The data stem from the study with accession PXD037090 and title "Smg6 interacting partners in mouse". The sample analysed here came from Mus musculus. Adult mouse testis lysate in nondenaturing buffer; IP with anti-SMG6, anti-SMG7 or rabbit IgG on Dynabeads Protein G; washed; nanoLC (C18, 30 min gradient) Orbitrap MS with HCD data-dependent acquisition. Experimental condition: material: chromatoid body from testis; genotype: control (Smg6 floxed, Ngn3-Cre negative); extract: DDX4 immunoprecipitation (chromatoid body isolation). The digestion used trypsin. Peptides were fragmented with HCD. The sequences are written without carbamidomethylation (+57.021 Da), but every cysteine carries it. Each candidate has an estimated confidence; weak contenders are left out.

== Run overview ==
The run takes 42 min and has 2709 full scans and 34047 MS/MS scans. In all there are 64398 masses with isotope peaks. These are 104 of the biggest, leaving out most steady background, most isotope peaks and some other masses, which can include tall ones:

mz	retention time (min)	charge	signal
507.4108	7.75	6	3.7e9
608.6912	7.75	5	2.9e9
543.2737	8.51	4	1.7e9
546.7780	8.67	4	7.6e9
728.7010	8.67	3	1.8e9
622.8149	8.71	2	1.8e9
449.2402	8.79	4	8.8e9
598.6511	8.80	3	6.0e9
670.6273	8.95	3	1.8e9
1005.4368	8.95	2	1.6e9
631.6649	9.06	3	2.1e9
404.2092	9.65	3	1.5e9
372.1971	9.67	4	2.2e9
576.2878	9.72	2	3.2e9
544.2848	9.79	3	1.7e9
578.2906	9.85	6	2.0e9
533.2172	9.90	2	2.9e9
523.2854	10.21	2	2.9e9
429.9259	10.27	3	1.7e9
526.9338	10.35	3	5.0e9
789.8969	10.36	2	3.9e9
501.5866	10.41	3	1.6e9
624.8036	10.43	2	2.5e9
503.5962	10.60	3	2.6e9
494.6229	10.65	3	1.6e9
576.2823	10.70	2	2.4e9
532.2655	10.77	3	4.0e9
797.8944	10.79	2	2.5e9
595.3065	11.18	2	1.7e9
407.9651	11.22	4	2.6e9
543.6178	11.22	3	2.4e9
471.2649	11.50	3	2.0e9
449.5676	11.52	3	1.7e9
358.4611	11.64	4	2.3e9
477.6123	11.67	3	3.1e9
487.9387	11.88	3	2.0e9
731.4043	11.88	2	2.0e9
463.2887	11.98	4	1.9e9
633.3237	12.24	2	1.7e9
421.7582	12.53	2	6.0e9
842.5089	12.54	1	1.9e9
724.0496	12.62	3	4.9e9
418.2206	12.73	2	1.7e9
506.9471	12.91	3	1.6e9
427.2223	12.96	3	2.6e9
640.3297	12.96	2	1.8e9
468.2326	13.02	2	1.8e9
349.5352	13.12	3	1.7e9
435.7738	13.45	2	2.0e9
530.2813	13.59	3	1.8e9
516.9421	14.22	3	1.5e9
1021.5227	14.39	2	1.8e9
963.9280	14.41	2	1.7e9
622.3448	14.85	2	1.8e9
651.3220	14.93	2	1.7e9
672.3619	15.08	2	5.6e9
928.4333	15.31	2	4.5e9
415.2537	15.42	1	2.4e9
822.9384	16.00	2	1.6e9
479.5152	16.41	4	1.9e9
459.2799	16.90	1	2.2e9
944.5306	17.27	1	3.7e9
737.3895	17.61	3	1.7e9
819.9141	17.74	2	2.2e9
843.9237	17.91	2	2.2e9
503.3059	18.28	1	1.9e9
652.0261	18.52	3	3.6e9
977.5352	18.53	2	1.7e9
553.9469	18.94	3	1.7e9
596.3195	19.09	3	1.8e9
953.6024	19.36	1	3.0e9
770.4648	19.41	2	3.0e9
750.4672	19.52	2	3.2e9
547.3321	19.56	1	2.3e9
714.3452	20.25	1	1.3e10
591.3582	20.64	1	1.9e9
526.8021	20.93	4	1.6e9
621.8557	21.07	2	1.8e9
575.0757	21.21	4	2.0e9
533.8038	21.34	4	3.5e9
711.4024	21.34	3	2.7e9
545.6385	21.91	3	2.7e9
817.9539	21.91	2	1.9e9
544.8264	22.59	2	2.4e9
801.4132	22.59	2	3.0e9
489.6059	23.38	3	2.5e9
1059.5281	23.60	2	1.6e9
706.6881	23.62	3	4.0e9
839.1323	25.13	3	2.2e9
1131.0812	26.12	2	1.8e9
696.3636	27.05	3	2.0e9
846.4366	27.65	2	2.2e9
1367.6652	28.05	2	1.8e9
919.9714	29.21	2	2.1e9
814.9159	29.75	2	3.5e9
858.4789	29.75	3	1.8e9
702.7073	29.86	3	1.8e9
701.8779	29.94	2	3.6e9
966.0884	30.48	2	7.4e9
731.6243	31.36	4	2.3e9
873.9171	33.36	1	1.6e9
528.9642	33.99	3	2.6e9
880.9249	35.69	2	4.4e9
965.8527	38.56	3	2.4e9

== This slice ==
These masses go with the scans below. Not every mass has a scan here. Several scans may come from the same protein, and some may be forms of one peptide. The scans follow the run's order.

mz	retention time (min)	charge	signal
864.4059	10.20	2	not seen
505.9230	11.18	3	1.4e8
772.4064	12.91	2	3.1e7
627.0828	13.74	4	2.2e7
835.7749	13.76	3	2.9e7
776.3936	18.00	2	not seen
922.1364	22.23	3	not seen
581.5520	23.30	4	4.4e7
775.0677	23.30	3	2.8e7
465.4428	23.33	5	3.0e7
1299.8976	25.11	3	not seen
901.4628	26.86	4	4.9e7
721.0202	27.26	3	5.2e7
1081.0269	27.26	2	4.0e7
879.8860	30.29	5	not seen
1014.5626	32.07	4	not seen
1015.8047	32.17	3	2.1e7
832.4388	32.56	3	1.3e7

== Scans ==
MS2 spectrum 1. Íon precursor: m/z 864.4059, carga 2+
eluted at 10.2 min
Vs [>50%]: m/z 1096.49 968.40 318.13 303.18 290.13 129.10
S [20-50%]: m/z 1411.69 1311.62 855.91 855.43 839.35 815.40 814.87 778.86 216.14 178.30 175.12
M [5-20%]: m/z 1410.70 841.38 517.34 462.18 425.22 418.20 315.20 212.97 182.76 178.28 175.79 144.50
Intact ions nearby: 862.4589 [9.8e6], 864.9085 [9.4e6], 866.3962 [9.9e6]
Likeliest peptide: MWVSKKEYEEDGAR (confidence 0.99)
Assignments:
  175.12 y1
  303.18 y3
  418.20 y4
  839.35 y7
  968.40 y8
  1096.49 y9
  1311.62 y11
  1410.70 y12
  318.13 b2
  290.13 a2
  216.14 internal-SK
  315.20 internal-VSK

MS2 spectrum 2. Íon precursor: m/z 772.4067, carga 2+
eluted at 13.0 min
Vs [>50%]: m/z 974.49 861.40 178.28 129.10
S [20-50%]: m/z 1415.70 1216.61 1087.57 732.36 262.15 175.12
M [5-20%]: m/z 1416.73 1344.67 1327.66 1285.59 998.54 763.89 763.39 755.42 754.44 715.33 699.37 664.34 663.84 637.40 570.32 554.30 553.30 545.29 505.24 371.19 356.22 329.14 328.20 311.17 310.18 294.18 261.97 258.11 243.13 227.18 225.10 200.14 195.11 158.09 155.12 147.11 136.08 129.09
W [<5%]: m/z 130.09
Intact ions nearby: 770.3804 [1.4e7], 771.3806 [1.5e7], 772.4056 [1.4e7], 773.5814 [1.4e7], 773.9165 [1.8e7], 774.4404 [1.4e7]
Likeliest peptide: KAQELIENINESR (confidence 0.99)
Assignments:
  175.12 y1
  262.15 y2
  505.24 y4
  732.36 y6
  861.40 y7
  974.49 y8
  1087.57 y9
  1216.61 y10
  1344.67 y11
  1415.70 y12
  200.14 b2
  328.20 b3
  570.32 b5
  158.09 y1-17
  715.33 y6-17
  1327.66 y11-17
  663.84 y11-18(2+)
  310.18 b3-18
  311.17 b3-17
  553.30 b5-17
  763.39 p-18(2+)
  763.89 p-17(2+)
  227.18 internal-LI
  243.13 internal-EL
  258.11 internal-QE
  329.14 internal-AQE
  356.22 internal-ELI
  371.19 internal-QEL
  664.34 y11-18(2+) iso1

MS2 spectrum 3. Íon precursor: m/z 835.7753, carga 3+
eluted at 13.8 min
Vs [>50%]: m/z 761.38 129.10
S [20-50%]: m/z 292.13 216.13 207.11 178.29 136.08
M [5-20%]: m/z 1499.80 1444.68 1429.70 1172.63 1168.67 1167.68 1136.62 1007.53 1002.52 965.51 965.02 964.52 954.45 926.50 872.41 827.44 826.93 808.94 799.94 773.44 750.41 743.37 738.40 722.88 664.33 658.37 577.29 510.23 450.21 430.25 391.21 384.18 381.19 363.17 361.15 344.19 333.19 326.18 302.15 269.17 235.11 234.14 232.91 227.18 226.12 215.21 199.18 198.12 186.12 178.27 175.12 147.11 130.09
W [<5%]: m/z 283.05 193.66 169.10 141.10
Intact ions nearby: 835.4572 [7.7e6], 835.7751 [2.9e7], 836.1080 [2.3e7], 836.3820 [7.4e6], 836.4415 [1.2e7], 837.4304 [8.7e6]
Likeliest peptide: AYGASKPFGKPAGTGLLQPSGGTQSK (confidence 0.99)
Assignments:
  147.11 y1
  234.14 y2
  577.29 y6
  664.33 y7
  761.38 y8
  381.19 y8(2+)
  1002.52 y10
  1172.63 y12
  964.52 y20(2+)
  235.11 b2
  292.13 b3
  363.17 b4
  1007.53 b10
  808.94 b17(2+)
  965.02 b20(2+)
  129.10 y1-18
  130.09 y1-17
  216.13 y2-18
  344.19 y3-18
  743.37 y8-18
  872.41 y9-17
  799.94 b17-18(2+)
  207.11 a2
  141.10 internal-PA-28
  169.10 internal-PA
  186.12 internal-GK
  198.12 internal-QP-28
  199.18 internal-LL-28
  226.12 internal-QP
  227.18 internal-LL
  302.15 internal-PFG
  333.19 internal-FGK
  430.25 internal-KPFG
  136.08 immonium Y

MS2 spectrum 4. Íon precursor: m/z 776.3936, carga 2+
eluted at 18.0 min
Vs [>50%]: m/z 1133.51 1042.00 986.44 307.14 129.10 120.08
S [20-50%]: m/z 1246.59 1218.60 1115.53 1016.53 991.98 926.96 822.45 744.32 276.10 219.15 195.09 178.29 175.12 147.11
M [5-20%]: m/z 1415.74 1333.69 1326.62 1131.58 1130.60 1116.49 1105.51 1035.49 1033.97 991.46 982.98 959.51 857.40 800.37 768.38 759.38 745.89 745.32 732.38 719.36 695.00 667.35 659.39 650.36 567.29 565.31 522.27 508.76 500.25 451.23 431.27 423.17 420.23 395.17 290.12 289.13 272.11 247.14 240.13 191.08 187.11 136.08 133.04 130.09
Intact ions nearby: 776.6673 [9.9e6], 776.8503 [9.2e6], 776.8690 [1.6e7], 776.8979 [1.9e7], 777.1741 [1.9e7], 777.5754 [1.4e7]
Likeliest peptide: SMGFIGHYLDQKR (confidence 0.99)
Assignments:
  175.12 y1
  431.27 y3
  659.39 y5
  822.45 y6
  959.51 y7
  1016.53 y8
  508.76 y8(2+)
  565.31 y9(2+)
  1333.69 y11
  667.35 y11(2+)
  276.10 b3
  423.17 b4
  500.25 y8-17(2+)
  191.08 a2
  395.17 a4
  120.08 immonium F
  136.08 immonium Y

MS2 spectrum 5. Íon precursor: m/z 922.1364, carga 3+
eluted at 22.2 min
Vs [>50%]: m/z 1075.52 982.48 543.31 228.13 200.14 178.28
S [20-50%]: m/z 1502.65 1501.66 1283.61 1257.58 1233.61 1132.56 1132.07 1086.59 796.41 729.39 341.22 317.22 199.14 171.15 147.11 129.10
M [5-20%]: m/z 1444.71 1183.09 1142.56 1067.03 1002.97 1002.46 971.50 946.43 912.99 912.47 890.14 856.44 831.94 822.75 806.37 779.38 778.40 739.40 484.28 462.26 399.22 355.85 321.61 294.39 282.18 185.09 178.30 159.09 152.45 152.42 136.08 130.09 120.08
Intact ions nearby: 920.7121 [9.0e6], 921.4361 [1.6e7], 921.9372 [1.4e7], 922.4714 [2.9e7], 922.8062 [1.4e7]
Likeliest peptide: VVTTTLWGEDADKFDGSRQPVMAIK (confidence 0.90)
Assignments:
  147.11 y1
  1086.59 y10
  796.41 y14(2+)
  831.94 y15(2+)
  982.48 y18(2+)
  1075.52 y19(2+)
  1132.07 y20(2+)
  1283.61 y23(2+)
  199.14 b2
  129.10 y1-18
  130.09 y1-17
  282.18 b3-18
  484.28 b5-18
  171.15 a2
  120.08 immonium F
  159.09 immonium W
  1132.56 y20(2+) iso1
Looks chimeric with: NLIDEDGNNQWPEGLK, charge 2, m/z 921.44; its peaks: b2 228.13, y3 317.22, b3 341.22, y5 543.31, y6 729.39, y10 1142.56, y11 1257.58, y13 1501.66

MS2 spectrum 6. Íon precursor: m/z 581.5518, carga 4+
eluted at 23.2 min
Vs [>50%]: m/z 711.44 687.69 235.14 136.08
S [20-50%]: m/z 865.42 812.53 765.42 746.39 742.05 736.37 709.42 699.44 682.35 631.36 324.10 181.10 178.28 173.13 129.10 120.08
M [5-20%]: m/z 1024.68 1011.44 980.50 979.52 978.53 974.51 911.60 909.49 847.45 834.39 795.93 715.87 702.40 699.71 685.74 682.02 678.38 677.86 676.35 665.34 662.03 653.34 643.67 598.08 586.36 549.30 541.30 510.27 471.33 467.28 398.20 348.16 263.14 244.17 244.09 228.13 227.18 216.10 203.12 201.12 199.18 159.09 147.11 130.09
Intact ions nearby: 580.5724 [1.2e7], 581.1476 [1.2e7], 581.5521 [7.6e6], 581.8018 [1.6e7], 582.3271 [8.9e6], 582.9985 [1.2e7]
Likeliest peptide: VYNENLVHMIEHAQKELQK (confidence 0.90)
Assignments:
  147.11 y1
  677.86 y11(2+)
  746.39 y12(2+)
  795.93 y13(2+)
  909.49 y15(2+)
  687.69 y17(3+)
  742.05 y18(3+)
  263.14 b2
  129.10 y1-18
  130.09 y1-17
  235.14 a2
  136.08 immonium Y

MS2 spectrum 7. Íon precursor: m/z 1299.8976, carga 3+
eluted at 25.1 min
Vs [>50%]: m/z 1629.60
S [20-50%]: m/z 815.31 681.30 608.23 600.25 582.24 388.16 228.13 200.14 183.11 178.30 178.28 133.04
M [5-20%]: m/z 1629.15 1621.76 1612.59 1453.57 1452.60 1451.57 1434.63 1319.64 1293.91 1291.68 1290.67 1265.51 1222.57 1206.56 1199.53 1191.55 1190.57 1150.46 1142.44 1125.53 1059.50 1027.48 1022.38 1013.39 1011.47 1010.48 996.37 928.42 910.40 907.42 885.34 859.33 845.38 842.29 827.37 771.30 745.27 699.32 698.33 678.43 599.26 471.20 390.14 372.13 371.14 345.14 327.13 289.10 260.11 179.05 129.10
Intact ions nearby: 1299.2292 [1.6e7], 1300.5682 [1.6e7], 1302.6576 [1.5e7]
Likeliest peptide: QVCQTVETVYKDLCVQSEVPTCEEQNYKDGEC picked at isotope +2 (confidence 0.85); alternatively something else (confidence 0.15)
Assignments:
  179.05 y1
  608.23 y5
  771.30 y6
  885.34 y7
  1013.39 y8
  1142.44 y9
  1629.60 y13
  815.31 y13(2+)
  228.13 b2
  388.16 b3
  845.38 b7
  996.37 y8-17
  1612.59 y13-17
  371.14 b3-17
  599.26 b5-18
  600.25 b5-17
  698.33 b6-18
  699.32 b6-17
  827.37 b7-18
  928.42 b8-18
  1027.48 b9-18
  1319.64 b11-17
  1011.47 b17-17(2+)
  1125.53 b19-17(2+)
  200.14 a2
  260.11 internal-VC
  289.10 internal-CQ
  327.13 internal-QSE-18
  345.14 internal-QSE
  372.13 internal-CQT-18
  390.14 internal-CQT
  133.04 immonium C(cam)

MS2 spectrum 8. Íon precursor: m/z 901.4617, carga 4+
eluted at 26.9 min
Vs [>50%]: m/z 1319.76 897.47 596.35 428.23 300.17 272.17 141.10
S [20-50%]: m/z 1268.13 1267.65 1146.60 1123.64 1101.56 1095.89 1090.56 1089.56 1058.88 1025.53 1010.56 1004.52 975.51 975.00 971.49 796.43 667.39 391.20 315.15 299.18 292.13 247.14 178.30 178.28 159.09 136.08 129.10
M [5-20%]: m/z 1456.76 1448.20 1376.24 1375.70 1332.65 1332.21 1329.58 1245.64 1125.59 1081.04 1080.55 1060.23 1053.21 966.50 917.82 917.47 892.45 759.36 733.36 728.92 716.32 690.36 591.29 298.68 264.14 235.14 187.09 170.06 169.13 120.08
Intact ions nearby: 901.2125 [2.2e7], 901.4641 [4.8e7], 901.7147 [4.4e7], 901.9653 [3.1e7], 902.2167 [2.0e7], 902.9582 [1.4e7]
Likeliest peptide: IWQYVYSKDQLQTFSEEHPVLLTEAPLNPR picked at isotope +1 (confidence 0.70); alternatively IWQYVYSKDQ[Deamidated]LQTFSEEHPVLLTEAPLNPR (confidence 0.10); alternatively IWQYVYSKDQLQ[Deamidated]TFSEEHPVLLTEAPLNPR (confidence 0.05); alternatively something else (confidence 0.15)
Assignments (top candidate):
  272.17 y2
  596.35 y5
  298.68 y5(2+)
  667.39 y6
  796.43 y7
  897.47 y8
  1010.56 y9
  1123.64 y10
  1319.76 y12
  728.92 y13(2+)
  975.00 y17(2+)
  1025.53 y18(2+)
  1089.56 y19(2+)
  1267.65 y22(2+)
  1456.76 y25(2+)
  971.49 y25(3+)
  1004.52 y26(3+)
  1058.88 y27(3+)
  1101.56 y28(3+)
  300.17 b2
  428.23 b3
  591.29 b4
  690.36 b5
  966.50 y17-17(2+)
  1080.55 y19-18(2+)
  1081.04 y19-17(2+)
  264.14 internal-QY-28
  292.13 internal-QY
  315.15 internal-WQ
  391.20 internal-QYV
  120.08 immonium F
  136.08 immonium Y
  159.09 immonium W
  299.18 y5(2+) iso1

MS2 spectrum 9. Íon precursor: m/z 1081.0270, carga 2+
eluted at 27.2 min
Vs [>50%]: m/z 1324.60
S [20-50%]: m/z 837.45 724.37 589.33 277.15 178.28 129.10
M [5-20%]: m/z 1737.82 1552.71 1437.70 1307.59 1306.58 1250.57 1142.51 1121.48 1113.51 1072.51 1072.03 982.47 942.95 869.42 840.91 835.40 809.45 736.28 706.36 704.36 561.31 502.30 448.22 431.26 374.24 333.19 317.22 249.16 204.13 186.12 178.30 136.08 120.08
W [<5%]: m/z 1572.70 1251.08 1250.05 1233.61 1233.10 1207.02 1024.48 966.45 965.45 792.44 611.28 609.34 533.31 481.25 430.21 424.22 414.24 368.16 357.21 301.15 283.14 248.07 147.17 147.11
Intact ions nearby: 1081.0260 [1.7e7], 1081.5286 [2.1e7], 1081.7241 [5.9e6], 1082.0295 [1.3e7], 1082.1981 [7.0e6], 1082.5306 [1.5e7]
Likeliest peptide: IYFGKDIPNMFMDSAGGLGK (confidence 0.99)
Assignments:
  147.11 y1
  204.13 y2
  317.22 y3
  374.24 y4
  431.26 y5
  502.30 y6
  589.33 y7
  704.36 y8
  835.40 y9
  982.47 y10
  1113.51 y11
  1324.60 y13
  1437.70 y14
  1552.71 y15
  840.91 y16(2+)
  1737.82 y17
  869.42 y17(2+)
  942.95 y18(2+)
  1024.48 y19(2+)
  277.15 b2
  424.22 b3
  481.25 b4
  609.34 b5
  724.37 b6
  837.45 b7
  129.10 y1-18
  186.12 y2-18
  357.21 y4-17
  414.24 y5-17
  965.45 y10-17
  1306.58 y13-18
  1307.59 y13-17
  706.36 b6-18
  249.16 a2
  809.45 a7
  1072.03 p-18(2+)
  1072.51 p-17(2+)
  301.15 internal-GKD
  333.19 internal-FGK
  448.22 internal-FGKD
  736.28 internal-PNMFMD
  120.08 immonium F
  136.08 immonium Y

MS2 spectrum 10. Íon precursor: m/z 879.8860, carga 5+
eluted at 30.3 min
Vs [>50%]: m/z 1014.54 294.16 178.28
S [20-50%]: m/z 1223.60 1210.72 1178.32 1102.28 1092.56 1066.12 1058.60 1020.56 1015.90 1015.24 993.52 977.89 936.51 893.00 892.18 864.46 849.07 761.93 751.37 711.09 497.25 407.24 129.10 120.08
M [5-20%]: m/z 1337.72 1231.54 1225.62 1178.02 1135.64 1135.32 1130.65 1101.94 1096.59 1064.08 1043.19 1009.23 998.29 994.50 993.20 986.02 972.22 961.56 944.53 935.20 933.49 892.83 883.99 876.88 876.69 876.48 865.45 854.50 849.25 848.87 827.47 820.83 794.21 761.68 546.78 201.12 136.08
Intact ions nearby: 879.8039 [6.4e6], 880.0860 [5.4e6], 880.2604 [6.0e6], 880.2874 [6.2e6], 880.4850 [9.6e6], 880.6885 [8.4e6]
Likeliest peptide: VGHLSEGAIEVMIQQENTSIKPILQVINIRPISTGNRSPR (confidence 0.90)
Assignments:
  1066.12 y19(2+)
  711.09 y19(3+)
  892.18 y24(3+)
  935.20 y25(3+)
  977.89 y26(3+)
  1020.56 y27(3+)
  1101.94 y29(3+)
  294.16 b3
  407.24 b4
  751.37 b8
  864.46 b9
  993.52 b10
  497.25 b10(2+)
  1092.56 b11
  546.78 b11(2+)
  1223.60 b12
  129.10 a2
  876.48 p-17(5+)
  876.69 p-17(5+) iso1
  1102.28 y29(3+) iso1

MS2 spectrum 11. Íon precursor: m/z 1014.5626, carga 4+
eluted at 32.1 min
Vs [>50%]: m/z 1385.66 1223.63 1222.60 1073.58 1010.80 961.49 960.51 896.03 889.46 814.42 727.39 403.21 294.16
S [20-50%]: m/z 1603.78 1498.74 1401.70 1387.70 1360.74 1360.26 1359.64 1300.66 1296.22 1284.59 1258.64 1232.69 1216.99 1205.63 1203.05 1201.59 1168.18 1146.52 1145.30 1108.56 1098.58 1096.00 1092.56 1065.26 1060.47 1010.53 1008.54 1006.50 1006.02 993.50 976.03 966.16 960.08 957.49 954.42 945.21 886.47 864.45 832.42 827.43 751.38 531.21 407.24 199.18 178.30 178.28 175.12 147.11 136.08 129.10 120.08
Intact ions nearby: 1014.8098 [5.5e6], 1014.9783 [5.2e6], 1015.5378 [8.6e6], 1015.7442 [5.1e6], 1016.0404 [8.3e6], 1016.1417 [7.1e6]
Compared with scan 10, the neutral mass is about 340.17 Da lighter. The peaks in common include scan 10's b3, b4, b8, b9, b10 and b11. Shifted by that mass, divided by the ion's charge: that scan's y19(2+) to 896.03 (y16(2+) here).
Likeliest peptide: VGHLSEGAIEVMIQQENTSIKPILQVINIRPISTGNR (confidence 0.90)
Assignments:
  175.12 y1
  896.03 y16(2+)
  960.08 y17(2+)
  1296.22 y23(2+)
  1360.26 y24(2+)
  1216.99 y33(3+)
  294.16 b3
  407.24 b4
  751.38 b8
  864.45 b9
  993.50 b10
  1092.56 b11
  1223.63 b12
  129.10 a2
Looks chimeric with: LISLTDENALAGNEELTVK, charge 2, m/z 1015.54; its peaks: y1 147.11, y8 889.46, b9 957.49, y10 1073.58, y13 1387.70, y15 1603.78

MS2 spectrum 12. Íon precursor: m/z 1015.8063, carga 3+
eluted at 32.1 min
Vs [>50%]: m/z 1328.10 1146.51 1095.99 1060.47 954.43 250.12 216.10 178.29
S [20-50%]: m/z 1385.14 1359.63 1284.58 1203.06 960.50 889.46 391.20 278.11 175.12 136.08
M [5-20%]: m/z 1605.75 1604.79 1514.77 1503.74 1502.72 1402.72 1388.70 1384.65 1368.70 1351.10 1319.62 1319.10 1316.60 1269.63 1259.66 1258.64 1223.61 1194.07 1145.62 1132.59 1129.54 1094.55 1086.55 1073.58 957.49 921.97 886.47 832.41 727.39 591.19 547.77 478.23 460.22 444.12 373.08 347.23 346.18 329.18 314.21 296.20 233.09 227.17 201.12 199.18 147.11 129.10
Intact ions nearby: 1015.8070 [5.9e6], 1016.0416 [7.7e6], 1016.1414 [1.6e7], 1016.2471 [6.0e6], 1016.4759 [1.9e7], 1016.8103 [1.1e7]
Likeliest peptide: NYLSYLTAPDYSAFETDIMRNEFER (confidence 0.90)
Assignments:
  175.12 y1
  547.77 y8(2+)
  954.43 y15(2+)
  1060.47 y17(2+)
  1095.99 y18(2+)
  1146.51 y19(2+)
  1203.06 y20(2+)
  1284.58 y21(2+)
  1328.10 y22(2+)
  1384.65 y23(2+)
  278.11 b2
  391.20 b3
  478.23 b4
  1319.10 y22-18(2+)
  460.22 b4-18
  250.12 a2
  201.12 internal-LS
  136.08 immonium Y
  1385.14 y23(2+) iso1
Looks chimeric with: LISLTDENALAGNEELTVK, charge 2, m/z 1015.54; its peaks: y1 147.11, b2 227.17, b3 314.21, y3 347.23, y8 889.46, b9 957.49, y9 960.50, y10 1073.58

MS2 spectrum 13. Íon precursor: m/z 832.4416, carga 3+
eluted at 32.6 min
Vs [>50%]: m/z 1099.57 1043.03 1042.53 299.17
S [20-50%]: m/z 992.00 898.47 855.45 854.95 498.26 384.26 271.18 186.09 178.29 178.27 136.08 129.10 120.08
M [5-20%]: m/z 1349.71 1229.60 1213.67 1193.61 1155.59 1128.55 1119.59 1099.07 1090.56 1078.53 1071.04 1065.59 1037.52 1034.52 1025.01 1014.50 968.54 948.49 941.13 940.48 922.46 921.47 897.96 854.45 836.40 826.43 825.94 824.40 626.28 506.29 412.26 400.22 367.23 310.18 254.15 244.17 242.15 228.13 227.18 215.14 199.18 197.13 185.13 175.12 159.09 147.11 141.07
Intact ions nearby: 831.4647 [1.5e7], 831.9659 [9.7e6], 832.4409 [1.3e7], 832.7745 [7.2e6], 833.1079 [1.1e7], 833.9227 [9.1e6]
Likeliest peptide: GGALLTSTSGPGFHLMLPFITSYK (confidence 0.99)
Assignments:
  147.11 y1
  310.18 y2
  498.26 y4
  855.45 y7
  968.54 y8
  1099.57 y9
  1349.71 y11
  825.94 y14(2+)
  854.45 y15(2+)
  897.96 y16(2+)
  948.49 y17(2+)
  992.00 y18(2+)
  1042.53 y19(2+)
  1099.07 y20(2+)
  1155.59 y21(2+)
  186.09 b3
  299.17 b4
  412.26 b5
  129.10 y1-18
  1090.56 y20-17(2+)
  1128.55 b13-18
  271.18 a4
  384.26 a5
  826.43 p-18(3+)
  185.13 internal-AL
  197.13 internal-LT-18
  199.18 internal-LL-28
  215.14 internal-LT
  227.18 internal-LL
  242.15 internal-GAL
  120.08 immonium F
  136.08 immonium Y
  854.95 y15(2+) iso1
  898.47 y16(2+) iso1
  1043.03 y19(2+) iso1

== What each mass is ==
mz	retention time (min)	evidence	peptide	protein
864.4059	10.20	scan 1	MWVSKKEYEEDGAR	Actr1a
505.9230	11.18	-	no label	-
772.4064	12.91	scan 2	KAQELIENINESR	Syce2
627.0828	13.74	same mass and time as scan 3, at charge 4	AYGASKPFGKPAGTGLLQPSGGTQSK	Rpa1
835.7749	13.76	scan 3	AYGASKPFGKPAGTGLLQPSGGTQSK	Rpa1
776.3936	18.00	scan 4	SMGFIGHYLDQKR	Acly
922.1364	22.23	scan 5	VVTTTLWGEDADKFDGSRQPVMAIK	Rpa1
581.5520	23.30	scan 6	VYNENLVHMIEHAQKELQK	Bcas2
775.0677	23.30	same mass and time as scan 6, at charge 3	VYNENLVHMIEHAQKELQK	Bcas2
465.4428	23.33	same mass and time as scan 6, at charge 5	VYNENLVHMIEHAQKELQK	Bcas2
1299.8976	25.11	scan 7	QVCQTVETVYKDLCVQSEVPTCEEQNYKDGEC picked at isotope +2	Syce2
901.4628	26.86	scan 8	IWQYVYSKDQLQTFSEEHPVLLTEAPLNPR picked at isotope +1 (modification uncertain)	Actr1a
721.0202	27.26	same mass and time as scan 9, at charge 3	IYFGKDIPNMFMDSAGGLGK	Erlin2
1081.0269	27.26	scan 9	IYFGKDIPNMFMDSAGGLGK	Erlin2
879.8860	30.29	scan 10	VGHLSEGAIEVMIQQENTSIKPILQVINIRPISTGNRSPR	Rpa1
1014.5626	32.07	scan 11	VGHLSEGAIEVMIQQENTSIKPILQVINIRPISTGNR	Rpa1
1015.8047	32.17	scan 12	NYLSYLTAPDYSAFETDIMRNEFER	Bcas2
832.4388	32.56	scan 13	GGALLTSTSGPGFHLMLPFITSYK	Erlin2

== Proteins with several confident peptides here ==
- Scans 1 and 8: 2 peptides of Alpha-centractin (Actr1a, P61164). These scans cover residues 89-118 and 356-369 of its 376 residues.
- Scans 2 and 7: 2 peptides of Synaptonemal complex central element protein 2 (Syce2, Q505B8). These scans cover residues 65-77 and 140-171 of its 171 residues.
- Scans 3, 5, 10 and 11: 4 peptides of Replication protein A 70 kDa DNA-binding subunit (Rpa1, Q8VEE4). These scans cover residues 2-41, 167-192 and 364-388 of its 623 residues.
- Scans 6 and 12: 2 peptides of Pre-mRNA-splicing factor SPF27 (Bcas2, Q9D287). These scans cover residues 48-72 and 137-155 of its 225 residues.
- Scans 9 and 13: 2 peptides of Erlin-2 (Erlin2, Q8BFZ9). These scans cover residues 37-60 and 295-314 of its 340 residues.